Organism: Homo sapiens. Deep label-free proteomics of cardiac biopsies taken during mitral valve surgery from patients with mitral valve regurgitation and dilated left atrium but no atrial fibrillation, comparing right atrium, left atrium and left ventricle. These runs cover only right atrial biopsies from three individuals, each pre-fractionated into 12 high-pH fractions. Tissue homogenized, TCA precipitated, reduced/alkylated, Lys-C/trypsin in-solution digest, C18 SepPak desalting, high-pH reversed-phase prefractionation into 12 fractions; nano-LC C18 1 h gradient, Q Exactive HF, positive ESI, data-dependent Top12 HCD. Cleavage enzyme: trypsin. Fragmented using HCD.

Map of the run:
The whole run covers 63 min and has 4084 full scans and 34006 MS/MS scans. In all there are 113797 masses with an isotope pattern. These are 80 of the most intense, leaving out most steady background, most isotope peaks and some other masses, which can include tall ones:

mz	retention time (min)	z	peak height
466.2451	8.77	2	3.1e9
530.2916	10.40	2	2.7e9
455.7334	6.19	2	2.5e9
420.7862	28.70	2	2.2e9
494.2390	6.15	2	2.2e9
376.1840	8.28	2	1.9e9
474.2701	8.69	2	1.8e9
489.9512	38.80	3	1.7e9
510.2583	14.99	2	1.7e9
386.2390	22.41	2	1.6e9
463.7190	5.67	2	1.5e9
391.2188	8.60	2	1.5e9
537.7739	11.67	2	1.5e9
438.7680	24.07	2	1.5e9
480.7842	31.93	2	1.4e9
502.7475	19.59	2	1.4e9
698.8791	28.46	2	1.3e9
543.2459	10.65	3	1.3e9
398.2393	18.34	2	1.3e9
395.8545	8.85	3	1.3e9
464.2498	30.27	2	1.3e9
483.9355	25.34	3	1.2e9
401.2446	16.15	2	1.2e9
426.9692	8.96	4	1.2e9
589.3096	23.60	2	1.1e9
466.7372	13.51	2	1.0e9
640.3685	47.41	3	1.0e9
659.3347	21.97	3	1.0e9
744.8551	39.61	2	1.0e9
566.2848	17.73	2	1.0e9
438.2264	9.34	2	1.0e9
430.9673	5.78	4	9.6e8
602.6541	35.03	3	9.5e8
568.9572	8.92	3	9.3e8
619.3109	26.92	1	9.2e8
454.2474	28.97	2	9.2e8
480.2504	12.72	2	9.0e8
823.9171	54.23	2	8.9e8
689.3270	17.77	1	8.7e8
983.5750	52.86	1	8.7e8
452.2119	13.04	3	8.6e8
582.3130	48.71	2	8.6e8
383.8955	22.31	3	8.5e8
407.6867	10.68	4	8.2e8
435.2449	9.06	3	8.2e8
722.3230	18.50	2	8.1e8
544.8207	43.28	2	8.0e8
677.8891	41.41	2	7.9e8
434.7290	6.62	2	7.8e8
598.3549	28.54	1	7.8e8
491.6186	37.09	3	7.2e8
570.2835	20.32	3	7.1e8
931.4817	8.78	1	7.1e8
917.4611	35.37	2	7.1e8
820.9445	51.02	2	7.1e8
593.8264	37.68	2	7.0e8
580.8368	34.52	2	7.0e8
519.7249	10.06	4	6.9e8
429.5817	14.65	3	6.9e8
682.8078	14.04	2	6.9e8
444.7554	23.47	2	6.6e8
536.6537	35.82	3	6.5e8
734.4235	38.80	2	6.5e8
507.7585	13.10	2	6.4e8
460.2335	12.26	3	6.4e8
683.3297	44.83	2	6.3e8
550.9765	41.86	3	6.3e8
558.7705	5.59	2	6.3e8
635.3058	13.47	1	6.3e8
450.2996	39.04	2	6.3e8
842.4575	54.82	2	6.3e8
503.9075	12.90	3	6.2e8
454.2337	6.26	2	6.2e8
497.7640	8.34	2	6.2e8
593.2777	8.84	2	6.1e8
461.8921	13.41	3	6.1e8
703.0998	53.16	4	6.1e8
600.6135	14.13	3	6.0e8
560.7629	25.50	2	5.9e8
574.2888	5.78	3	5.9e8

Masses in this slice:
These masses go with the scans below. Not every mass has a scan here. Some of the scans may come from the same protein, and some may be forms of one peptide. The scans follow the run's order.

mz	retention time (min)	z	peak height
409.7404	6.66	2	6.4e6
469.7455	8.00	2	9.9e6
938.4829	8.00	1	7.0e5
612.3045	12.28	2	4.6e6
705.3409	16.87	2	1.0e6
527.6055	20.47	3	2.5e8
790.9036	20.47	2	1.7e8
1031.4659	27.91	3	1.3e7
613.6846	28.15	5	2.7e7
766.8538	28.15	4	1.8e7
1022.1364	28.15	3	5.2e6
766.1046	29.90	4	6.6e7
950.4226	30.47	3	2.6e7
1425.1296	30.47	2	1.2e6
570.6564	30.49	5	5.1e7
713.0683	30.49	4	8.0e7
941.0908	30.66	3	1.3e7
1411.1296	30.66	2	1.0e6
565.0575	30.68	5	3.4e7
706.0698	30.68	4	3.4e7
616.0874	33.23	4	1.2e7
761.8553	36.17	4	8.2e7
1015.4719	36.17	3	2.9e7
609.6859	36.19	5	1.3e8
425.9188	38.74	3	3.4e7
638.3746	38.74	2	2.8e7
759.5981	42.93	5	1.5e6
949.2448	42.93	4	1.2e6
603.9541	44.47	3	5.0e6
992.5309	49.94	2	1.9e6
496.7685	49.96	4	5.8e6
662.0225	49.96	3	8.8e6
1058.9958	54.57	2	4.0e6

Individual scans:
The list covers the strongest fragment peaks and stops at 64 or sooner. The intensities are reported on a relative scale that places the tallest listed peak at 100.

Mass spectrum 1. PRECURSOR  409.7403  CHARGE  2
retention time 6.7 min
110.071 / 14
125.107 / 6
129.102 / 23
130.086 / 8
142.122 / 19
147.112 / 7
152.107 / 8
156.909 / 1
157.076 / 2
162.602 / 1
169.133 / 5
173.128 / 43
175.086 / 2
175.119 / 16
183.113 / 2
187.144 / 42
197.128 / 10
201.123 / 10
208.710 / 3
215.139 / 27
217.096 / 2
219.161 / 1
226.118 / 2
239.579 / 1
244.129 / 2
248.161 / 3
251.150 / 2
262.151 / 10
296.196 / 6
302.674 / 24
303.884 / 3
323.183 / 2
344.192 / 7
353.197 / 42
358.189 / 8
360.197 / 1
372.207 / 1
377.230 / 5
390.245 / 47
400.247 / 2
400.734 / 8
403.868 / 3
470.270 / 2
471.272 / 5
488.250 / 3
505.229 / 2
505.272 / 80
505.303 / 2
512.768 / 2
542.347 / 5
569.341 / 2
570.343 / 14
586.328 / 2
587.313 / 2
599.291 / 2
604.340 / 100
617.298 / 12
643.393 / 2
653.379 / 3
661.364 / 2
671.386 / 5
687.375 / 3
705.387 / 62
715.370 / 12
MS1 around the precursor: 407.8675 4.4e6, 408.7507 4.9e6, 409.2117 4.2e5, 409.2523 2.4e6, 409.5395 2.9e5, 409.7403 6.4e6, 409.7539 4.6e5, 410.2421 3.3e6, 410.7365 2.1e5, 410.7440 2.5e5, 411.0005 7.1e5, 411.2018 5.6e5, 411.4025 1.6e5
Matched peaks: 173.128 is internal-TV-CO; 175.119 is y(1); 183.113 is internal-TV-H2O; 187.144 is a(2); 197.128 is b(2)-H2O; 201.123 is internal-TV; 215.139 is b(2); 244.129 is internal-DK; 262.151 is y(2); 296.196 is b(3)-H2O; 302.674 is y(5)²⁺; 344.192 is y(6)-H2O²⁺; 353.197 is y(6)²⁺; 390.245 is y(3); 400.734 is precursor-H2O²⁺; 488.250 is y(4)-NH3; 505.272 is y(4); 586.328 is y(5)-H2O; 587.313 is y(5)-NH3; 604.340 is y(5); 687.375 is y(6)-H2O; 705.387 is y(6)
Assignment: LTVDKSR (confidence 0.99)
Source protein: Immunoglobulin gamma-1 heavy chain (P0DOX5) (or a close relative)

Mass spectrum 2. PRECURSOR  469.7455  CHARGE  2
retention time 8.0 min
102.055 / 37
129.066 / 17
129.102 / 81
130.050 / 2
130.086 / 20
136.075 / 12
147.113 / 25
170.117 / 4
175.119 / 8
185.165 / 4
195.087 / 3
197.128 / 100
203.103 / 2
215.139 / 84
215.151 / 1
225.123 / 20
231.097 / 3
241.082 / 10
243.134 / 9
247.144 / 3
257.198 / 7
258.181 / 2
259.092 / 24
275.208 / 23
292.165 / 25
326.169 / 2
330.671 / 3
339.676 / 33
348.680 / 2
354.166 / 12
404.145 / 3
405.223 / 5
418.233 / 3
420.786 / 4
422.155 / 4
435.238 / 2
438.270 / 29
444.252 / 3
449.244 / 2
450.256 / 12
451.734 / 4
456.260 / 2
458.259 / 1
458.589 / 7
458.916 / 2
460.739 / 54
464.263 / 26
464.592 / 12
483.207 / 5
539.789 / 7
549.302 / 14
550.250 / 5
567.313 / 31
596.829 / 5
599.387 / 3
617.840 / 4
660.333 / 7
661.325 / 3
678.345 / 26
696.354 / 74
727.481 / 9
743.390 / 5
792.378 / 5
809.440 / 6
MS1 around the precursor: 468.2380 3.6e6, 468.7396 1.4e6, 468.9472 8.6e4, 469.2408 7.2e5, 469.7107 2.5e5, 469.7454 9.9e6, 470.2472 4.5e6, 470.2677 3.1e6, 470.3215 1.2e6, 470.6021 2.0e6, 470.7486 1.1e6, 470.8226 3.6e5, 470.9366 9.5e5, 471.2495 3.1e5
Matched peaks: 102.055 is a(1); 129.102 is y(1)-H2O; 130.086 is y(1)-NH3; 136.075 is Imm-Y; 147.113 is y(1); 215.139 is a(2); 225.123 is b(2)-H2O; 231.097 is internal-EE-CO; 241.082 is internal-EE-H2O; 243.134 is b(2); 257.198 is y(2)-H2O; 258.181 is y(2)-NH3; 259.092 is internal-EE; 275.208 is y(2); 292.165 is internal-YK; 339.676 is y(5)-H2O²⁺; 348.680 is y(5)²⁺; 354.166 is b(3)-H2O; 404.145 is internal-EEY-H2O; 405.223 is y(6)²⁺; 422.155 is internal-EEY; 438.270 is y(3); 460.739 is precursor-H2O²⁺; 483.207 is b(4)-H2O; 549.302 is y(4)-H2O; 550.250 is internal-EEYK; 567.313 is y(4); 678.345 is y(5)-H2O; 696.354 is y(5); 792.378 is b(6); 809.440 is y(6)
Assignment: EIEEYKK (confidence 0.90); else ELEEYKK (confidence 0.10)
The sequence fits with Ile and with Leu.
Source protein: Small ribosomal subunit protein mS35 (MRPS35, P82673) (or a close relative)

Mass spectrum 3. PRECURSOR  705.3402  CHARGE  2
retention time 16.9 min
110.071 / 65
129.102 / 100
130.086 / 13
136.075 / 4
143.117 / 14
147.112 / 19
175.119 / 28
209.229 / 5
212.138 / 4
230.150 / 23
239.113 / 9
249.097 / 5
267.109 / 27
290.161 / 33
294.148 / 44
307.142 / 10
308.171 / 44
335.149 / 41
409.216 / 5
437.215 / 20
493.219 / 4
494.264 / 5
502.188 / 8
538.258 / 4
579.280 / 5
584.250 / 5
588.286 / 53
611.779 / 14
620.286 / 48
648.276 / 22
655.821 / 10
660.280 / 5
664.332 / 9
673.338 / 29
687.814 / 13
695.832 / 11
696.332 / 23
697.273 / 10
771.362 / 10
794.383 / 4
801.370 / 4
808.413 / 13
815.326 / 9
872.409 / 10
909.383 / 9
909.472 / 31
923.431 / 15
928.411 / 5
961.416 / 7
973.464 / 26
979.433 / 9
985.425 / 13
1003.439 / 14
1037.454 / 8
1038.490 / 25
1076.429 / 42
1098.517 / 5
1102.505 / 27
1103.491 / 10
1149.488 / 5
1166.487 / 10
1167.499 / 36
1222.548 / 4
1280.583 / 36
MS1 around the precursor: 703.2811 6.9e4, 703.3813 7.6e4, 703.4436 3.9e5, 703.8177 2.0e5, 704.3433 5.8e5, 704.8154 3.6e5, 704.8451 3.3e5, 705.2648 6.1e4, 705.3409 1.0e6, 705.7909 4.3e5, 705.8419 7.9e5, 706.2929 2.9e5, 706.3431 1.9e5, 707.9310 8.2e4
Matched peaks: 110.071 is Imm-H; 129.102 is y(1)-H2O; 130.086 is y(1)-NH3; 136.075 is Imm-Y; 143.117 is a(2); 147.112 is y(1); 230.150 is y(2)-CH4SO; 290.161 is b(3)-H2O; 294.148 is y(2); 308.171 is b(3); 409.216 is a(4); 437.215 is b(4); 493.219 is b(9)-H2O²⁺; 494.264 is y(4); 538.258 is b(5); 588.286 is y(10)-CH4SO²⁺; 611.779 is y(10)-NH3²⁺; 620.286 is y(10)²⁺; 673.338 is precursor-CH4SO²⁺; 696.332 is precursor-H2O²⁺; 771.362 is y(6); 808.413 is y(7)-CH4SO; 872.409 is y(7); 909.472 is y(8)-CH4SO; 973.464 is y(8); 1003.439 is b(9); 1098.517 is b(10)-H2O; 1102.505 is y(9); 1222.548 is y(10)-NH3
Assignment: GIHETTYNSIM(ox)K (confidence 0.99)
Source protein: Actin, alpha cardiac muscle 1 (ACTC1, P68032) (or a close relative)

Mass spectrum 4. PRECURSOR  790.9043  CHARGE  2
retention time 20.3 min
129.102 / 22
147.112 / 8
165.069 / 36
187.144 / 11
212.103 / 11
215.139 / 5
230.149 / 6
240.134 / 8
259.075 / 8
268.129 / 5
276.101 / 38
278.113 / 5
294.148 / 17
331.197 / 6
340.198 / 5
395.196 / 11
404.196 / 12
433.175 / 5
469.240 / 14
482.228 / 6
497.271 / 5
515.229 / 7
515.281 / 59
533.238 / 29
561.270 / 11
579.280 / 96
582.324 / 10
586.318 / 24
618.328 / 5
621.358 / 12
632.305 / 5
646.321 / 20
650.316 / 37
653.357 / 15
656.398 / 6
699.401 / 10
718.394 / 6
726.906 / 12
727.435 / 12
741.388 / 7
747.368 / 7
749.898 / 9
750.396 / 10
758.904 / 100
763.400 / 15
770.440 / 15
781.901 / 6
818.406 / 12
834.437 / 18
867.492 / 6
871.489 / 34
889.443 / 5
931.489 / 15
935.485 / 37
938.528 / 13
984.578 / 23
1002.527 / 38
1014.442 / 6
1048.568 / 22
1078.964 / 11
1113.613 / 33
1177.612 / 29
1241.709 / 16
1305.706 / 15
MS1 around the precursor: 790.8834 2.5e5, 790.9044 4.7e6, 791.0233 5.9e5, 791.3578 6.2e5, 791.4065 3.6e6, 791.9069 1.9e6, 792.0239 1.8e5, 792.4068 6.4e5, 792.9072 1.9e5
Matched peaks: 129.102 is y(1)-H2O; 147.112 is y(1); 187.144 is internal-IT-CO; 212.103 is b(2)-CH4SO; 215.139 is internal-IT; 230.149 is y(2)-CH4SO; 259.075 is b(2)-NH3; 276.101 is b(2); 294.148 is y(2); 331.197 is y(3)-CH4SO; 340.198 is b(3)-CH4SO; 395.196 is y(3); 404.196 is b(3); 433.175 is internal-PSTM(ox); 469.240 is b(4)-CH4SO; 482.228 is y(4); 515.229 is b(4)-H2O; 515.281 is y(5)-CH4SO; 533.238 is b(4); 561.270 is y(5)-H2O; 579.280 is y(5); 582.324 is b(5)-CH4SO; 586.318 is y(6)-CH4SO; 618.328 is a(5); 621.358 is y(12)-CH4SO²⁺; 632.305 is y(6)-H2O; 646.321 is b(5); 650.316 is y(6); 653.357 is y(12)²⁺; 699.401 is y(7)-CH4SO; 747.368 is b(6); 758.904 is precursor-CH4SO²⁺; 763.400 is y(7); 770.440 is y(8)-CH4SO; 781.901 is precursor-H2O²⁺; 818.406 is b(7); 834.437 is y(8); 867.492 is b(8)-CH4SO; 871.489 is y(9)-CH4SO; 931.489 is b(8); 935.485 is y(9); 938.528 is b(9)-CH4SO; 1002.527 is b(9); 1048.568 is y(10); 1113.613 is y(11)-CH4SO; 1177.612 is y(11); 1241.709 is y(12)-CH4SO; 1305.706 is y(12)
Assignment: M(ox)QKEITALAPSTM(ox)K (confidence 0.99)
Source protein: Actin, alpha cardiac muscle 1 (ACTC1, P68032) (or a close relative)

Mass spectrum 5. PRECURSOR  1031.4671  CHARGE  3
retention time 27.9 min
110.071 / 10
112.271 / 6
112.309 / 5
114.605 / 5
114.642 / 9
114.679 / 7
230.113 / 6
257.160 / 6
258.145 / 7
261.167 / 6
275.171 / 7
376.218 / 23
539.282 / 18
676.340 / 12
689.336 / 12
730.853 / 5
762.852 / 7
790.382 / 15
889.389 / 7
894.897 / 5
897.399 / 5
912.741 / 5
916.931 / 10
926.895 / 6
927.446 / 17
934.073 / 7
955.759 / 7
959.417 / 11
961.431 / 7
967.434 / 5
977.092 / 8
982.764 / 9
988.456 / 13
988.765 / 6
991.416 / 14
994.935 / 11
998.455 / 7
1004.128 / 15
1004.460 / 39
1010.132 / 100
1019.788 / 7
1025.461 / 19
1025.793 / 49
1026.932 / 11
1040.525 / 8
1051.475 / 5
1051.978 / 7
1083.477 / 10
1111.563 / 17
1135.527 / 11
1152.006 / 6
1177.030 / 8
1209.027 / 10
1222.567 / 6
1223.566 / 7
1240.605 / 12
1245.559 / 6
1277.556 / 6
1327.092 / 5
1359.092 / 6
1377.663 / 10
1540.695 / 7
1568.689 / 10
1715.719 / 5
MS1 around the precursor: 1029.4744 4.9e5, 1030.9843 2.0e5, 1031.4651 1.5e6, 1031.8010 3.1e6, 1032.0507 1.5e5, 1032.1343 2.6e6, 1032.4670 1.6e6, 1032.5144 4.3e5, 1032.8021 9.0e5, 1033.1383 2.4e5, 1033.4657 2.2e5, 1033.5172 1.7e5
Matched peaks: 110.071 is Imm-H; 230.113 is internal-TQ; 257.160 is y(2)-H2O; 258.145 is y(2)-NH3; 275.171 is y(2); 376.218 is y(3); 539.282 is y(4); 676.340 is y(5); 689.336 is y(11)²⁺; 730.853 is y(12)-CH4SO²⁺; 762.852 is y(12)²⁺; 790.382 is y(6); 889.389 is b(7); 926.895 is b(15)²⁺; 927.446 is y(7); 988.456 is b(8); 991.416 is b(16)²⁺; 1010.132 is precursor-CH4SO³⁺; 1025.461 is precursor-H2O³⁺; 1025.793 is precursor-NH3³⁺; 1026.932 is b(17)²⁺; 1040.525 is y(8); 1083.477 is b(18)²⁺; 1111.563 is y(9); 1135.527 is b(9); 1152.006 is b(19)²⁺; 1209.027 is b(20)²⁺; 1222.567 is b(10); 1223.566 is b(10)+i; 1240.605 is y(10); 1277.556 is b(21)²⁺; 1359.092 is b(22)²⁺; 1377.663 is y(11); 1540.695 is a(13); 1568.689 is b(13); 1715.719 is b(14)
Assignment: SRW(diox)QQGNVFSC(cam)SVM(ox)HEALHNHYTQK (confidence 0.80)
Source protein: Immunoglobulin gamma-1 heavy chain (P0DOX5) (or a close relative), if the peptide is right

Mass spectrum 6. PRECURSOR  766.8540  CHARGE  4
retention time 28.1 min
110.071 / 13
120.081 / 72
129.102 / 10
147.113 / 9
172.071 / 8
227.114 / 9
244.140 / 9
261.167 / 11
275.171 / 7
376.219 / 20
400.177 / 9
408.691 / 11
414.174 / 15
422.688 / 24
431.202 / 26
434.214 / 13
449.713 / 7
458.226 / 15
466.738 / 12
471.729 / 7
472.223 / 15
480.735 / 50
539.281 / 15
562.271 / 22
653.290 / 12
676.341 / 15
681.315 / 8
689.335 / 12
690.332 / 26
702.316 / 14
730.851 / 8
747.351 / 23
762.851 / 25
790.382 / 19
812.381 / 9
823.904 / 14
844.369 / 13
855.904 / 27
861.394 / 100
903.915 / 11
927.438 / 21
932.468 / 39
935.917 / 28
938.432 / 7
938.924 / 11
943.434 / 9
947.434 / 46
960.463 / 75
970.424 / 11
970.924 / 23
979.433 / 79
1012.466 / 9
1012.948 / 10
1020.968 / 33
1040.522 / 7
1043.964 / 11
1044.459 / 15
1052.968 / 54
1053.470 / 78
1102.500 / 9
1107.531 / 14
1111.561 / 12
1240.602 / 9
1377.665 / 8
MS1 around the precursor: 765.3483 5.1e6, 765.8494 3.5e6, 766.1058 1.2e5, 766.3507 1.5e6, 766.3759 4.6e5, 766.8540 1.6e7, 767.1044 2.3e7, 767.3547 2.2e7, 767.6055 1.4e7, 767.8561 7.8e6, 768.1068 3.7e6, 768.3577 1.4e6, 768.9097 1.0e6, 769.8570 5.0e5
Matched peaks: 110.071 is Imm-H; 120.081 is Imm-F; 129.102 is y(1)-H2O; 147.113 is y(1); 172.071 is internal-GN; 227.114 is b(2)-NH3; 244.140 is b(2); 275.171 is y(2); 376.219 is y(3); 422.688 is b(7)-NH3²⁺; 431.202 is b(7)²⁺; 434.214 is b(3); 471.729 is b(8)-H2O²⁺; 472.223 is b(8)-NH3²⁺; 480.735 is b(8)²⁺; 539.281 is y(4); 562.271 is b(4); 653.290 is y(16)³⁺; 676.341 is y(5); 689.335 is y(11)²⁺; 690.332 is b(5); 702.316 is y(17)³⁺; 730.851 is y(12)-CH4SO²⁺; 747.351 is b(6); 762.851 is y(12)²⁺; 790.382 is y(6); 812.381 is y(13)²⁺; 823.904 is y(14)-CH4SO²⁺; 844.369 is b(14)²⁺; 855.904 is y(14)²⁺; 861.394 is b(7); 903.915 is y(15)-CH4SO²⁺; 927.438 is y(7); 932.468 is a(8); 935.917 is y(15)²⁺; 943.434 is b(8)-NH3; 947.434 is y(16)-CH4SO²⁺; 960.463 is b(8); 970.424 is y(16)-H2O²⁺; 970.924 is y(16)-NH3²⁺; 979.433 is y(16)²⁺; 1020.968 is y(17)-CH4SO²⁺; 1040.522 is y(8); 1043.964 is y(17)-H2O²⁺; 1044.459 is y(17)-NH3²⁺; 1052.968 is y(17)²⁺; 1053.470 is y(17)²⁺+i; 1102.500 is y(18)²⁺; 1107.531 is b(9); 1111.561 is y(9); 1240.602 is y(10); 1377.665 is y(11)
Assignment: SRW(kyn)QQGNVFSC(cam)SVM(ox)HEALHNHYTQK (confidence 0.90)
Source protein: Immunoglobulin gamma-1 heavy chain (P0DOX5) (or a close relative)

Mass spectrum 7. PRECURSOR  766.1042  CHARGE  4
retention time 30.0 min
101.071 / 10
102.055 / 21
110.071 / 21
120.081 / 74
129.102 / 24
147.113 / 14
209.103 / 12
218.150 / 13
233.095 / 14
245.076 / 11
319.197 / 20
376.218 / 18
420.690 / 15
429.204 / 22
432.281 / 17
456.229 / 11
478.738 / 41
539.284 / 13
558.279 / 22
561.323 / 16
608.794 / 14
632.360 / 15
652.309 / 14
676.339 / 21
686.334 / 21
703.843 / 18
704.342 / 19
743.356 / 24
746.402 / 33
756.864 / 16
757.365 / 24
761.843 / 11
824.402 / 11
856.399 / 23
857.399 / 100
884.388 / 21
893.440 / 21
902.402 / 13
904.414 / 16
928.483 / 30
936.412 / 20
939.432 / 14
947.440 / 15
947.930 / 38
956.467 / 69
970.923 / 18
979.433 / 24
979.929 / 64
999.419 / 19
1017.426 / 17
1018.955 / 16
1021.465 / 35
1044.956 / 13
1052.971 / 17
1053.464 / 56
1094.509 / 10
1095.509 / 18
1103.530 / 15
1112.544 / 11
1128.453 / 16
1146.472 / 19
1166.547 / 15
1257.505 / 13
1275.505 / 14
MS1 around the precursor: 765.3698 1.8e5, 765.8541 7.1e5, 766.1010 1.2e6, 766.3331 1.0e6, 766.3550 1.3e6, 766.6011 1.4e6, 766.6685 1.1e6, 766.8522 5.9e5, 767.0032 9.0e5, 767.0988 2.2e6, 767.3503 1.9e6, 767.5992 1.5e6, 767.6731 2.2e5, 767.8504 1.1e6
Relative to scan 6, this peptide measures about 3.00 Da lighter. The peaks in common include that scan's y(1), y(3), y(4) and y(5).
Matched peaks: 101.071 is Imm-Q; 102.055 is Imm-E; 110.071 is Imm-H; 120.081 is Imm-F; 129.102 is y(1)-H2O; 147.113 is y(1); 376.218 is y(3); 420.690 is b(7)-NH3²⁺; 429.204 is b(7)²⁺; 478.738 is b(8)²⁺; 539.284 is y(4); 558.279 is b(4); 676.339 is y(5); 686.334 is b(5); 743.356 is b(6); 761.843 is precursor-NH3⁴⁺; 824.402 is y(14)-CH4SO²⁺; 856.399 is y(14)²⁺; 857.399 is b(7); 904.414 is y(15)-CH4SO²⁺; 936.412 is y(15)²⁺; 939.432 is b(8)-NH3; 947.930 is y(16)-CH4SO²⁺; 956.467 is b(8); 970.923 is y(16)-H2O²⁺; 979.929 is y(16)²⁺; 1021.465 is y(17)-CH4SO²⁺; 1044.956 is y(17)-NH3²⁺; 1053.464 is y(17)²⁺; 1095.509 is y(9)-NH3; 1103.530 is b(9); 1112.544 is y(9)
Assignment: SRWQQGNVFSC(cam)SVM(ox)HEALHN(deam)HYTQK (confidence 0.90)
Source protein: Immunoglobulin gamma-1 heavy chain (P0DOX5) (or a close relative)

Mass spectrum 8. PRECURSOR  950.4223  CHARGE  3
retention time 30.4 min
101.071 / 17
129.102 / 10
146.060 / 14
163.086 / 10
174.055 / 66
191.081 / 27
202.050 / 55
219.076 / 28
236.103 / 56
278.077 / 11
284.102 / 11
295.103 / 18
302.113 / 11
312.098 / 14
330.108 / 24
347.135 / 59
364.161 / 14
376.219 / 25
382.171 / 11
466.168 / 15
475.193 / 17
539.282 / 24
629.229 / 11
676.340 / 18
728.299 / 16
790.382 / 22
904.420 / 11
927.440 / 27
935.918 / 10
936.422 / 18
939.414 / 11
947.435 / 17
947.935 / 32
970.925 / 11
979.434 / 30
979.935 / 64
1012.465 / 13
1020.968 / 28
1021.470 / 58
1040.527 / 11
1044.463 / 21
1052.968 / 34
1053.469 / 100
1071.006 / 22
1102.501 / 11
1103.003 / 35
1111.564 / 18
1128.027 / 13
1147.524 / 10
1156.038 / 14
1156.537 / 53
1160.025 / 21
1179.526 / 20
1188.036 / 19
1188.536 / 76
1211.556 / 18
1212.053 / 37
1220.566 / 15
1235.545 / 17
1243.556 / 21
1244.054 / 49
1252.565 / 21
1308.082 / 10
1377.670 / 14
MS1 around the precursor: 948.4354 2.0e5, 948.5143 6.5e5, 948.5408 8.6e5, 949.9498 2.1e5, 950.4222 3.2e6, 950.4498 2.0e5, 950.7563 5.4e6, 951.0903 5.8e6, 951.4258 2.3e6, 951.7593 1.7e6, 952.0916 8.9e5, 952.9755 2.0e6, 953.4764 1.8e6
Relative to scan 7, this peptide measures about 212.14 Da lighter. The peaks in common include that scan's y(3), y(4) and y(5).
Matched peaks: 101.071 is Imm-Q; 129.102 is y(1)-H2O; 191.081 is a(1); 330.108 is b(2)-NH3; 347.135 is b(2); 376.219 is y(3); 475.193 is b(3); 539.282 is y(4); 629.229 is b(5)-NH3; 676.340 is y(5); 728.299 is b(6)-NH3; 790.382 is y(6); 927.440 is y(7); 935.918 is y(15)²⁺; 936.422 is y(15)²⁺+i; 970.925 is y(16)-NH3²⁺; 979.434 is b(8); 1020.968 is y(17)-CH4SO²⁺; 1021.470 is y(17)-CH4SO²⁺+i; 1040.527 is y(8); 1044.463 is y(17)-NH3²⁺; 1052.968 is y(17)²⁺; 1102.501 is y(18)²⁺; 1111.564 is y(9); 1156.038 is y(20)-CH4SO²⁺; 1179.526 is y(20)-NH3²⁺; 1188.036 is y(20)²⁺; 1243.556 is y(21)-NH3²⁺; 1244.054 is y(21)-NH3²⁺+i; 1377.670 is y(11)
Assignment: W(diox)QQGNVFSC(cam)SVM(ox)HEALHNHYTQK (confidence 0.90)
Source protein: Immunoglobulin gamma-1 heavy chain (P0DOX5) (or a close relative)

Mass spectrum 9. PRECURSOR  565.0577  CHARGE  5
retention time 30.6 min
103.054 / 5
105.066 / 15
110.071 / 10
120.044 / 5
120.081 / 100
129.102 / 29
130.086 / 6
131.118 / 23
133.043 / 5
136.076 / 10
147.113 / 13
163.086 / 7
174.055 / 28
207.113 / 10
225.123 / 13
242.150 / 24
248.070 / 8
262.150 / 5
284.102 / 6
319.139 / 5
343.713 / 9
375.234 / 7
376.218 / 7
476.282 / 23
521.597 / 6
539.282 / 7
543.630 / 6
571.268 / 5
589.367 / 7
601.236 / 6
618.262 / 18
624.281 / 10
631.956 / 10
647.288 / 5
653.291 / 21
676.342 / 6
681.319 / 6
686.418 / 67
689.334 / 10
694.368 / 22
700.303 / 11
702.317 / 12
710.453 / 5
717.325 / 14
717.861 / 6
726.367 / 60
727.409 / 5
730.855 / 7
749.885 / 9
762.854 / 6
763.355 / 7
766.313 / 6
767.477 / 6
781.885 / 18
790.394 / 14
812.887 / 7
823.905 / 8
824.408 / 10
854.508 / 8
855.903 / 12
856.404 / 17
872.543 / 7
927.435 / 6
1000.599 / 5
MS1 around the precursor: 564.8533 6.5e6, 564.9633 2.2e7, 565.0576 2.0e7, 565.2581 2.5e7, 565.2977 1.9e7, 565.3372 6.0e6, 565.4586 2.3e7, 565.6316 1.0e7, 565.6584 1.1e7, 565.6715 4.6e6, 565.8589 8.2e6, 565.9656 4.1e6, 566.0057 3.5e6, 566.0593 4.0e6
Compared with scan 6, the neutral mass is about 243.13 Da lighter. Recurring here: scan 6's y(4), y(5), y(7), y(11)²⁺, y(12)²⁺, y(14)²⁺, y(16)³⁺ and y(17)³⁺. Moved by the same mass: scan 6's b(4) to 319.139 (b(2) here), b(7) to 618.262 (b(5) here), b(8) to 717.325 (b(6) here).
Matched peaks: 110.071 is Imm-H; 120.081 is Imm-F; 129.102 is y(1)-H2O; 130.086 is y(1)-NH3; 133.043 is Imm-C(cam); 136.076 is Imm-Y; 147.113 is y(1); 163.086 is a(1); 319.139 is b(2); 376.218 is y(3); 539.282 is y(4); 601.236 is b(5)-NH3; 618.262 is b(5); 624.281 is y(15)³⁺; 653.291 is y(16)³⁺; 676.342 is y(5); 689.334 is y(11)²⁺; 700.303 is b(6)-NH3; 702.317 is y(17)³⁺; 717.325 is b(6); 730.855 is y(12)-CH4SO²⁺; 762.854 is y(12)²⁺; 763.355 is y(12)²⁺+i; 823.905 is y(14)-CH4SO²⁺; 824.408 is y(14)-CH4SO²⁺+i; 855.903 is y(14)²⁺; 856.404 is y(14)²⁺+i; 927.435 is y(7)
Assignment: W(kyn)QQGNVFSC(cam)SVM(ox)HEALHNHYTQK (confidence 0.90)
Source protein: Immunoglobulin gamma-1 heavy chain (P0DOX5) (or a close relative)

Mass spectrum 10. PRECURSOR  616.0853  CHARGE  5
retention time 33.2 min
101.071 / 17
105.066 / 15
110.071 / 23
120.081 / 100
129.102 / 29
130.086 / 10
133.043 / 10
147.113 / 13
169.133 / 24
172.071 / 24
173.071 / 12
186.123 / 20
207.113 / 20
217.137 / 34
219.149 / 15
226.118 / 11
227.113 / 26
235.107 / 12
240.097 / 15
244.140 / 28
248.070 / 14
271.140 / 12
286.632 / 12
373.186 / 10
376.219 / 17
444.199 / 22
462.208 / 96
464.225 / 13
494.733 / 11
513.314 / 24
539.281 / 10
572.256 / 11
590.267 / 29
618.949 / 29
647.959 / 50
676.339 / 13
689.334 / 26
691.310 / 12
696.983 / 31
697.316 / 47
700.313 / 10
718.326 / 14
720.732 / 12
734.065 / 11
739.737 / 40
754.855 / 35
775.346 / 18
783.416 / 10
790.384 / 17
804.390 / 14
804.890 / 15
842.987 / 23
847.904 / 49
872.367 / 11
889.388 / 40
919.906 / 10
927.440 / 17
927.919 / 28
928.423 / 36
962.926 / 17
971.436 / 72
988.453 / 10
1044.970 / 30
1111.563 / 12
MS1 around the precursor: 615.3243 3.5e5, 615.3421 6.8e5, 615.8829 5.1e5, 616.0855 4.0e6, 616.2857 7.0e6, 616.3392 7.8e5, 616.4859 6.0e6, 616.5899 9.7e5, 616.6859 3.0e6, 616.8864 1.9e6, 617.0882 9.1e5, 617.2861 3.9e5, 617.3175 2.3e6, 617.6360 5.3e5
Relative to scan 8, the neutral mass is about 227.15 Da heavier. Shared peaks include that scan's y(3), y(4), y(5), y(6), y(7) and y(9).
Matched peaks: 101.071 is Imm-Q; 110.071 is Imm-H; 120.081 is Imm-F; 129.102 is y(1)-H2O; 130.086 is y(1)-NH3; 133.043 is Imm-C(cam); 147.113 is y(1); 172.071 is internal-GN; 207.113 is internal-FS-CO; 226.118 is y(5)³⁺; 227.113 is b(2)-NH3; 235.107 is internal-FS; 244.140 is b(2); 248.070 is internal-SC(cam); 271.140 is internal-GNV; 286.632 is b(4)-H2O²⁺; 376.219 is y(3); 444.199 is b(3)-H2O; 462.208 is b(3); 464.225 is y(7)²⁺; 494.733 is b(8)²⁺; 539.281 is y(4); 572.256 is b(4)-H2O; 590.267 is b(4); 618.949 is y(15)³⁺; 647.959 is y(16)³⁺; 676.339 is y(5); 689.334 is y(11)²⁺; 696.983 is y(17)³⁺; 697.316 is y(17)³⁺+i; 700.313 is b(5)-H2O; 718.326 is b(5); 754.855 is y(12)²⁺; 775.346 is b(6); 790.384 is y(6); 804.390 is y(13)²⁺; 804.890 is y(13)²⁺+i; 847.904 is y(14)²⁺; 872.367 is b(7)-NH3; 889.388 is b(7); 927.440 is y(7); 927.919 is y(15)²⁺; 928.423 is y(15)²⁺+i; 962.926 is y(16)-NH3²⁺; 971.436 is y(16)²⁺; 988.453 is b(8); 1044.970 is y(17)²⁺; 1111.563 is y(9)
Assignment: SRW(diox)QQGNVFSC(cam)SVMHEALHNHYTQK (confidence 0.90)
Source protein: Immunoglobulin gamma-1 heavy chain (P0DOX5) (or a close relative)

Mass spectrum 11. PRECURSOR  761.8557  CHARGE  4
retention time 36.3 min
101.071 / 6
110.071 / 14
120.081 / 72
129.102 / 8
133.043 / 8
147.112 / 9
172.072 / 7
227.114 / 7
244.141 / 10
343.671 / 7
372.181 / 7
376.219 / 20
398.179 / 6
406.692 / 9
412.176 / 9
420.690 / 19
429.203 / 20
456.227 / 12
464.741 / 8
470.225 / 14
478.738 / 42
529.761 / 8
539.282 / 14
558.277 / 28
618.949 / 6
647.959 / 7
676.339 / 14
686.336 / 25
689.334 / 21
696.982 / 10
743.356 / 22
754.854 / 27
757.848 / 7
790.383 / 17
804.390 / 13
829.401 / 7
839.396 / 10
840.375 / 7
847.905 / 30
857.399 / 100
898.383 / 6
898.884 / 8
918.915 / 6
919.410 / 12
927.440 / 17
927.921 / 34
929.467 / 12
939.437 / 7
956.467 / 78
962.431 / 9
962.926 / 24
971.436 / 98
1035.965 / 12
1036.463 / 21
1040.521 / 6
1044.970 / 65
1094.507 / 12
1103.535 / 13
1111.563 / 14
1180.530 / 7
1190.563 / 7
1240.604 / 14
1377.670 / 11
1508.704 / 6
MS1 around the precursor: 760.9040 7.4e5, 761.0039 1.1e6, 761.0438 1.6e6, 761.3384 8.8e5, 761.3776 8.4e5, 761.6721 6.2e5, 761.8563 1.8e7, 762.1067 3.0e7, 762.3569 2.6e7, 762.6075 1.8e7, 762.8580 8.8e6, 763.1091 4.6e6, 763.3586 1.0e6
Against scan 10, the neutral mass is about 32.00 Da lighter. The peaks in common include that scan's y(13)²⁺, y(14)²⁺, y(15)²⁺, y(15)³⁺, y(16)²⁺, y(16)³⁺, y(17)²⁺ and y(17)³⁺. Moved by the same mass: that scan's b(4) to 558.277, b(5) to 686.336, b(6) to 743.356, b(7) to 857.399, b(8) to 956.467.
Matched peaks: 101.071 is Imm-Q; 110.071 is Imm-H; 120.081 is Imm-F; 129.102 is y(1)-H2O; 133.043 is Imm-C(cam); 147.112 is y(1); 172.072 is internal-GN; 227.114 is b(2)-NH3; 244.141 is b(2); 343.671 is b(5)²⁺; 372.181 is b(6)²⁺; 376.219 is y(3); 420.690 is b(7)-NH3²⁺; 429.203 is b(7)²⁺; 470.225 is b(8)-NH3²⁺; 478.738 is b(8)²⁺; 539.282 is y(4); 558.277 is b(4); 618.949 is y(15)³⁺; 647.959 is y(16)³⁺; 676.339 is y(5); 686.336 is b(5); 689.334 is y(11)²⁺; 696.982 is y(17)³⁺; 743.356 is b(6); 754.854 is y(12)²⁺; 790.383 is y(6); 804.390 is y(13)²⁺; 829.401 is a(7); 839.396 is b(7)-H2O; 840.375 is b(7)-NH3; 847.905 is y(14)²⁺; 857.399 is b(7); 918.915 is y(15)-H2O²⁺; 919.410 is y(15)-NH3²⁺; 927.440 is y(7); 927.921 is y(15)²⁺; 939.437 is b(8)-NH3; 956.467 is b(8); 962.431 is y(16)-H2O²⁺; 962.926 is y(16)-NH3²⁺; 971.436 is y(16)²⁺; 1035.965 is y(17)-H2O²⁺; 1036.463 is y(17)-NH3²⁺; 1040.521 is y(8); 1044.970 is y(17)²⁺; 1094.507 is y(18)²⁺; 1103.535 is b(9); 1111.563 is y(9); 1190.563 is b(10); 1240.604 is y(10); 1377.670 is y(11); 1508.704 is y(12)
Assignment: SRWQQGNVFSC(cam)SVMHEALHNHYTQK (confidence 0.99)
Source protein: Immunoglobulin gamma-1 heavy chain (P0DOX5) (or a close relative)

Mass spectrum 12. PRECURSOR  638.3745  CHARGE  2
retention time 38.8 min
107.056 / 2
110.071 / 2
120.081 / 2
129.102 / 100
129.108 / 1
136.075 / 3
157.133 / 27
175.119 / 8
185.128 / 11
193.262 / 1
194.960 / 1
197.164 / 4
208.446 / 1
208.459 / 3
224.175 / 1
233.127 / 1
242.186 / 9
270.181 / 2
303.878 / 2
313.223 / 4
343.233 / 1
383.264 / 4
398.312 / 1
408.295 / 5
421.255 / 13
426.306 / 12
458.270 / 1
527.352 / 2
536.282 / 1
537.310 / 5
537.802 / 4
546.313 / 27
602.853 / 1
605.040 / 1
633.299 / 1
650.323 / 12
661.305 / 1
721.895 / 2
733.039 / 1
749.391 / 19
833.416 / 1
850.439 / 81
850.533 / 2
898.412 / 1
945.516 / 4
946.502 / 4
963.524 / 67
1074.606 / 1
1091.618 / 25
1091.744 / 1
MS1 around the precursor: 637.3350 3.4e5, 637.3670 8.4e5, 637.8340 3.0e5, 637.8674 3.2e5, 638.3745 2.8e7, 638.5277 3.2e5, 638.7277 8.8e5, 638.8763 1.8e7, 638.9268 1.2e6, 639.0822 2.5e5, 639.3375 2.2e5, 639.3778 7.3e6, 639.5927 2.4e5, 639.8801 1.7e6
Matched peaks: 120.081 is Imm-F; 157.133 is a(2); 175.119 is y(1); 185.128 is b(2); 242.186 is internal-IK; 313.223 is b(3); 343.233 is internal-KLT; 398.312 is a(4); 408.295 is b(4)-H2O; 421.255 is y(3); 426.306 is b(4); 527.352 is b(5); 536.282 is y(4); 537.310 is y(9)-H2O²⁺; 537.802 is y(9)-NH3²⁺; 546.313 is y(9)²⁺; 602.853 is y(10)²⁺; 633.299 is y(5)-NH3; 650.323 is y(5); 749.391 is y(6); 833.416 is y(7)-NH3; 850.439 is y(7); 945.516 is y(8)-H2O; 946.502 is y(8)-NH3; 963.524 is y(8); 1091.618 is y(9)
Assignment: AIKLTVNDFVR (confidence 0.99)
Source protein: Electrogenic aspartate/glutamate antiporter SLC25A12, mitochondrial (SLC25A12, O75746) (or a close relative)

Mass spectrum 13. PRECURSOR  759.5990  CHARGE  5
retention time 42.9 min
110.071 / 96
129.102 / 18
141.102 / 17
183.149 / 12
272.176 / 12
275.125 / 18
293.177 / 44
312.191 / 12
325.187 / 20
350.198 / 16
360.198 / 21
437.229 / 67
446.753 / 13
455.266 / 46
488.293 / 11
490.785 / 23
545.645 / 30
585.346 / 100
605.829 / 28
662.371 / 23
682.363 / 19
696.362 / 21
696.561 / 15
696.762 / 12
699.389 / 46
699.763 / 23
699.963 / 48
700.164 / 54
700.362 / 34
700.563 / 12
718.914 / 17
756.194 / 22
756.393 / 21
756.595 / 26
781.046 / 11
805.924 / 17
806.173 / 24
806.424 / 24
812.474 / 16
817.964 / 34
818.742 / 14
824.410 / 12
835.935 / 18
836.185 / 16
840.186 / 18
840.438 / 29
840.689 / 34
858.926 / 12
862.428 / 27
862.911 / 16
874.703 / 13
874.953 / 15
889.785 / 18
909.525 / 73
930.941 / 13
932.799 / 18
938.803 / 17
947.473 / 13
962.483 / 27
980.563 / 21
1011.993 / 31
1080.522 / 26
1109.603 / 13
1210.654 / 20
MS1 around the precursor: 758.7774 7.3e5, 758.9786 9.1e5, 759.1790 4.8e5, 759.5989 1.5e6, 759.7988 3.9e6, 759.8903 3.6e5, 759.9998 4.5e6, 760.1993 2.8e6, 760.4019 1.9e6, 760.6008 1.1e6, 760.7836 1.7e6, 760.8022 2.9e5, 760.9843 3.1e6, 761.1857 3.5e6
Matched peaks: 110.071 is Imm-H; 272.176 is a(2); 275.125 is internal-HH; 293.177 is y(5)²⁺; 312.191 is internal-PTL; 325.187 is internal-PLN; 350.198 is y(6)²⁺; 360.198 is y(3); 437.229 is b(3); 446.753 is y(8)-NH3²⁺; 455.266 is y(8)²⁺; 488.293 is y(4); 490.785 is y(9)²⁺; 545.645 is y(15)³⁺; 585.346 is y(5); 605.829 is y(11)²⁺; 662.371 is y(12)²⁺; 682.363 is y(6)-NH3; 699.389 is y(6); 699.763 is y(30)⁵⁺; 699.963 is y(30)⁵⁺+i; 700.164 is y(30)⁵⁺+2i; 700.362 is y(30)⁵⁺+3i; 718.914 is y(13)²⁺; 756.194 is precursor-NH3⁵⁺; 756.393 is precursor-NH3⁵⁺+i; 756.595 is precursor-NH3⁵⁺+2i; 812.474 is y(7); 817.964 is y(15)²⁺; 824.410 is b(20)³⁺; 909.525 is y(8); 938.803 is b(23)³⁺; 947.473 is b(15)²⁺; 962.483 is b(24)³⁺; 980.563 is y(9); 1011.993 is b(16)²⁺; 1080.522 is b(17)²⁺; 1109.603 is y(10); 1210.654 is y(11)
Assignment: IWHHTFYNELRVAPEEHPTLLTEAPLNPKANR (confidence 0.90)
Source protein: Actin, alpha cardiac muscle 1 (ACTC1, P68032) (or a close relative)

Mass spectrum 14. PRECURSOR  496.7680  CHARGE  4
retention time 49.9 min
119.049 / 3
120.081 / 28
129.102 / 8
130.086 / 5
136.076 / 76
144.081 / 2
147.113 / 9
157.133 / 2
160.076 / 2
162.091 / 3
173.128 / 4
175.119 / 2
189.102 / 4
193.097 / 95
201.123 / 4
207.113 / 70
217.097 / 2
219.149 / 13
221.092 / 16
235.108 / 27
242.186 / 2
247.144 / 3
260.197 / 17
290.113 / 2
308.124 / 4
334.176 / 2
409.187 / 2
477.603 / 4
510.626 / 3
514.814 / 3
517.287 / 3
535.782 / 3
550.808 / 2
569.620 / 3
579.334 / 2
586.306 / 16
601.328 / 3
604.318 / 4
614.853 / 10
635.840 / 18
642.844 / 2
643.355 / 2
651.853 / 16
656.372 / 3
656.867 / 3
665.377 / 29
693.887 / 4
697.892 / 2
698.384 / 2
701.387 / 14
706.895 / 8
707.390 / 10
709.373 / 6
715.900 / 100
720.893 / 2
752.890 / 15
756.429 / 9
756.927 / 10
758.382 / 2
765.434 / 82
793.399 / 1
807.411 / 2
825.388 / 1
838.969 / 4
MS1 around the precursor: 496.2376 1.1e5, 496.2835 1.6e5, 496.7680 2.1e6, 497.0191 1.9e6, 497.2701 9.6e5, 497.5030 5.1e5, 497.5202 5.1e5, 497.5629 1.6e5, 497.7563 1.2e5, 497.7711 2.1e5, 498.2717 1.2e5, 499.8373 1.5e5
Matched peaks: 120.081 is Imm-F; 129.102 is y(1)-H2O; 130.086 is y(1)-NH3; 136.076 is Imm-Y; 147.113 is y(1); 173.128 is internal-VT-CO; 193.097 is a(2); 201.123 is internal-VT; 207.113 is internal-SF-CO; 217.097 is internal-SF-H2O; 219.149 is internal-FV-CO; 221.092 is b(2); 235.108 is internal-SF; 242.186 is y(2)-H2O; 247.144 is internal-FV; 260.197 is y(2); 290.113 is b(3)-H2O; 308.124 is b(3); 334.176 is internal-SFV; 477.603 is y(12)³⁺; 510.626 is y(13)³⁺; 514.814 is y(8)²⁺; 579.334 is y(9)²⁺; 614.853 is y(10)²⁺; 656.372 is y(11)-H2O²⁺; 656.867 is y(11)-NH3²⁺; 665.377 is y(11)²⁺; 706.895 is y(12)-H2O²⁺; 707.390 is y(12)-NH3²⁺; 715.900 is y(12)²⁺; 756.429 is y(13)-H2O²⁺; 756.927 is y(13)-NH3²⁺; 765.434 is y(13)²⁺; 838.969 is y(14)²⁺
Assignment: GYSFVTTAEREIVRDIK (confidence 0.99)
Source protein: Actin, alpha cardiac muscle 1 (ACTC1, P68032) (or a close relative)

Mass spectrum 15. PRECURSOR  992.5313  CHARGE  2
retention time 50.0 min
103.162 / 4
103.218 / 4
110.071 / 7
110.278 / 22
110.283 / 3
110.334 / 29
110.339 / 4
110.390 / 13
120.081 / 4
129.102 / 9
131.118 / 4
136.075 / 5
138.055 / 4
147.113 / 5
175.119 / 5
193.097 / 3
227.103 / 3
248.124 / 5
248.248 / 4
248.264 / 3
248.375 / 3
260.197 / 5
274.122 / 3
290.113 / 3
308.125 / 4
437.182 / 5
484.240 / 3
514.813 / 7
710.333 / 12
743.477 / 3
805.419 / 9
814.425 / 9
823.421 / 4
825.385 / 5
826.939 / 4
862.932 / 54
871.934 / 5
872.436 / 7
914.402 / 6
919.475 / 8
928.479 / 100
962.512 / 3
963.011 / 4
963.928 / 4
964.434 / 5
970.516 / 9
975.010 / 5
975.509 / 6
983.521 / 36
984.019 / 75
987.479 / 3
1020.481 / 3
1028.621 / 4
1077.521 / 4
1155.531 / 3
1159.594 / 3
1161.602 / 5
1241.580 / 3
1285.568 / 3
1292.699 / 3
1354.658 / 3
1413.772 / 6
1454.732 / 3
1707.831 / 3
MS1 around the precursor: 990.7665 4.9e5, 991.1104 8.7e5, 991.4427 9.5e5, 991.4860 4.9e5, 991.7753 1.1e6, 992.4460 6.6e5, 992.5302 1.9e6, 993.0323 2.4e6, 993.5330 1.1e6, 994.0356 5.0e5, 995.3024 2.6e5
Same neutral mass as scan 14, at another charge and at about the same time. The peaks in common include scan 14's b(3), y(1), y(2) and y(8)²⁺.
Matched peaks: 120.081 is Imm-F; 129.102 is y(1)-H2O; 136.075 is Imm-Y; 147.113 is y(1); 193.097 is a(2); 260.197 is y(2); 290.113 is b(3)-H2O; 308.125 is b(3); 437.182 is b(4)-H2O; 514.813 is y(8)²⁺; 743.477 is y(6); 805.419 is b(14)²⁺; 862.932 is b(15)²⁺; 919.475 is b(16)²⁺; 983.521 is precursor-H2O²⁺; 984.019 is precursor-NH3²⁺; 1028.621 is y(8); 1241.580 is b(11); 1354.658 is b(12); 1413.772 is y(12)-NH3; 1707.831 is b(15)-NH3
Assignment: GYSFVTTAEREIVRDIK (confidence 0.90)
Source protein: Actin, alpha cardiac muscle 1 (ACTC1, P68032) (or a close relative)

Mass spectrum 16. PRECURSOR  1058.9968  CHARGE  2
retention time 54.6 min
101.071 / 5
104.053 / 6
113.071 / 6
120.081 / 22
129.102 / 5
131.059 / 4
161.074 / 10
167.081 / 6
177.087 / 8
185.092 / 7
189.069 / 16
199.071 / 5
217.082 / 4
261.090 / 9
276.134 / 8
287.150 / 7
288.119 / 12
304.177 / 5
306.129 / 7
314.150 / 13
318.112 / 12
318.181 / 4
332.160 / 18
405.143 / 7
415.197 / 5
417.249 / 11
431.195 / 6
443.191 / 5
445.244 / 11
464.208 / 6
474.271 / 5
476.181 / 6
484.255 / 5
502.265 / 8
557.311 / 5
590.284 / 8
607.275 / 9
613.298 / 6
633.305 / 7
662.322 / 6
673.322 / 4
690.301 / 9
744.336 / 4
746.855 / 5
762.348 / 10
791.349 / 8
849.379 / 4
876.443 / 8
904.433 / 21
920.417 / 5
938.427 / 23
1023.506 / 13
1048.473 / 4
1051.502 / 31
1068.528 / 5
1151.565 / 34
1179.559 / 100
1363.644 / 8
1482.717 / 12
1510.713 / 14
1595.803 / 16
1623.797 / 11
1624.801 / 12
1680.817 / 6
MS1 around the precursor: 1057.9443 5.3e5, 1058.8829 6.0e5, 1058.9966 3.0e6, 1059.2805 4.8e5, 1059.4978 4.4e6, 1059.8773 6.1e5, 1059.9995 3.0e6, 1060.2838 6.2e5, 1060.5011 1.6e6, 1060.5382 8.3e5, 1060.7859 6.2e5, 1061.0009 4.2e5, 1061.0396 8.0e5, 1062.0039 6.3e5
Matched peaks: 101.071 is Imm-Q; 104.053 is Imm-M; 120.081 is Imm-F; 161.074 is internal-GM-CO; 167.081 is internal-PS-H2O; 177.087 is y(2); 185.092 is internal-PS; 189.069 is internal-GM; 199.071 is internal-ES-H2O; 217.082 is internal-ES; 261.090 is internal-ME; 276.134 is internal-FQ; 287.150 is b(2)-NH3; 288.119 is y(3)-H2O; 304.177 is b(2); 306.129 is y(3); 314.150 is internal-PSF-H2O; 318.112 is internal-GME; 318.181 is internal-FIG; 332.160 is internal-PSF; 405.143 is internal-GMES; 431.195 is internal-IGME; 445.244 is internal-PSFI; 464.208 is b(3); 476.181 is y(5)-H2O; 502.265 is internal-PSFIG; 590.284 is b(9)²⁺; 607.275 is y(6); 633.305 is internal-PSFIGM; 673.322 is b(11)-H2O²⁺; 690.301 is b(5); 746.855 is b(12)-H2O²⁺; 791.349 is b(6); 876.443 is a(7); 904.433 is b(7); 920.417 is y(9)-H2O; 938.427 is y(9); 1023.506 is a(8); 1048.473 is y(10)-H2O; 1051.502 is b(8); 1151.565 is a(9); 1179.559 is b(9); 1363.644 is b(11); 1482.717 is a(12); 1510.713 is b(12); 1595.803 is a(13); 1623.797 is b(13); 1624.801 is b(13)+i; 1680.817 is b(14)
Assignment: FRC(cam)PETLFQPSFIGMESA (confidence 0.99)
Source protein: Actin, alpha cardiac muscle 1 (ACTC1, P68032) (or a close relative)

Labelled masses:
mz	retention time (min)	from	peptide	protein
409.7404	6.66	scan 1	LTVDKSR	Immunoglobulin gamma-1 heavy chain (P0DOX5) (or a close relative)
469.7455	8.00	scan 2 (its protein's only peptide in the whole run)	EIEEYKK	MRPS35 (or a close relative) (rests on one peptide)
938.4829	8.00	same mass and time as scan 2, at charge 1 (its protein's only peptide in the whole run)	EIEEYKK	MRPS35 (or a close relative) (rests on one peptide)
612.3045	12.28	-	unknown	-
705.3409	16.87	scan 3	GIHETTYNSIM(ox)K	ACTC1 (or a close relative)
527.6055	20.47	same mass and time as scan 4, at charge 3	M(ox)QKEITALAPSTM(ox)K	ACTC1 (or a close relative)
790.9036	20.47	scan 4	M(ox)QKEITALAPSTM(ox)K	ACTC1 (or a close relative)
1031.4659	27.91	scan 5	SRW(diox)QQGNVFSC(cam)SVM(ox)HEALHNHYTQK (uncertain)	Immunoglobulin gamma-1 heavy chain (P0DOX5) (or a close relative), if the peptide is right
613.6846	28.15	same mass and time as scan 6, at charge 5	SRW(kyn)QQGNVFSC(cam)SVM(ox)HEALHNHYTQK	Immunoglobulin gamma-1 heavy chain (P0DOX5) (or a close relative)
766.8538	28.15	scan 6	SRW(kyn)QQGNVFSC(cam)SVM(ox)HEALHNHYTQK	Immunoglobulin gamma-1 heavy chain (P0DOX5) (or a close relative)
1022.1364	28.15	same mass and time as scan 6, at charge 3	SRW(kyn)QQGNVFSC(cam)SVM(ox)HEALHNHYTQK	Immunoglobulin gamma-1 heavy chain (P0DOX5) (or a close relative)
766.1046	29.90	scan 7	SRWQQGNVFSC(cam)SVM(ox)HEALHN(deam)HYTQK	Immunoglobulin gamma-1 heavy chain (P0DOX5) (or a close relative)
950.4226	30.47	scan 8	W(diox)QQGNVFSC(cam)SVM(ox)HEALHNHYTQK	Immunoglobulin gamma-1 heavy chain (P0DOX5) (or a close relative)
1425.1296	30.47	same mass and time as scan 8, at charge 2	W(diox)QQGNVFSC(cam)SVM(ox)HEALHNHYTQK	Immunoglobulin gamma-1 heavy chain (P0DOX5) (or a close relative)
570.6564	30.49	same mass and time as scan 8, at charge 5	W(diox)QQGNVFSC(cam)SVM(ox)HEALHNHYTQK	Immunoglobulin gamma-1 heavy chain (P0DOX5) (or a close relative)
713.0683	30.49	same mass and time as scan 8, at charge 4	W(diox)QQGNVFSC(cam)SVM(ox)HEALHNHYTQK	Immunoglobulin gamma-1 heavy chain (P0DOX5) (or a close relative)
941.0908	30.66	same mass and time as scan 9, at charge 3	W(kyn)QQGNVFSC(cam)SVM(ox)HEALHNHYTQK	Immunoglobulin gamma-1 heavy chain (P0DOX5) (or a close relative)
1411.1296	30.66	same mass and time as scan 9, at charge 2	W(kyn)QQGNVFSC(cam)SVM(ox)HEALHNHYTQK	Immunoglobulin gamma-1 heavy chain (P0DOX5) (or a close relative)
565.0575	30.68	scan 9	W(kyn)QQGNVFSC(cam)SVM(ox)HEALHNHYTQK	Immunoglobulin gamma-1 heavy chain (P0DOX5) (or a close relative)
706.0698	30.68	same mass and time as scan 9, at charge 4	W(kyn)QQGNVFSC(cam)SVM(ox)HEALHNHYTQK	Immunoglobulin gamma-1 heavy chain (P0DOX5) (or a close relative)
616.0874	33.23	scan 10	SRW(diox)QQGNVFSC(cam)SVMHEALHNHYTQK	Immunoglobulin gamma-1 heavy chain (P0DOX5) (or a close relative)
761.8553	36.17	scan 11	SRWQQGNVFSC(cam)SVMHEALHNHYTQK	Immunoglobulin gamma-1 heavy chain (P0DOX5) (or a close relative)
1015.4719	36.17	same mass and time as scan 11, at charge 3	SRWQQGNVFSC(cam)SVMHEALHNHYTQK	Immunoglobulin gamma-1 heavy chain (P0DOX5) (or a close relative)
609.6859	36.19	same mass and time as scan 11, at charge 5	SRWQQGNVFSC(cam)SVMHEALHNHYTQK	Immunoglobulin gamma-1 heavy chain (P0DOX5) (or a close relative)
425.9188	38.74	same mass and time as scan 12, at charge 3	AIKLTVNDFVR	SLC25A12 (or a close relative)
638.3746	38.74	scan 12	AIKLTVNDFVR	SLC25A12 (or a close relative)
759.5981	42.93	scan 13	IWHHTFYNELRVAPEEHPTLLTEAPLNPKANR	ACTC1 (or a close relative)
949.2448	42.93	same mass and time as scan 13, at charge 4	IWHHTFYNELRVAPEEHPTLLTEAPLNPKANR	ACTC1 (or a close relative)
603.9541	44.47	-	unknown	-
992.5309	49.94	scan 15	GYSFVTTAEREIVRDIK	ACTC1 (or a close relative)
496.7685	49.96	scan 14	GYSFVTTAEREIVRDIK	ACTC1 (or a close relative)
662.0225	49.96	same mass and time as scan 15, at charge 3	GYSFVTTAEREIVRDIK	ACTC1 (or a close relative)
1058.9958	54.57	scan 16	FRC(cam)PETLFQPSFIGMESA	ACTC1 (or a close relative)

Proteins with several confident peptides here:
- Scans 1, 6, 7, 8, 9, 10 and 11: 3 peptides of Immunoglobulin gamma-1 heavy chain (P0DOX5). These scans cover residues 412-441 of its 449 residues. Each could also come from a close relative. Scan 5 may belong here too.
- Scans 3, 4, 13, 14, 15 and 16: 5 peptides of Actin, alpha cardiac muscle 1 (ACTC1, P68032). These scans cover residues 87-118, 199-215, 257-286 and 315-328 of its 377 residues. Each could also come from a close relative.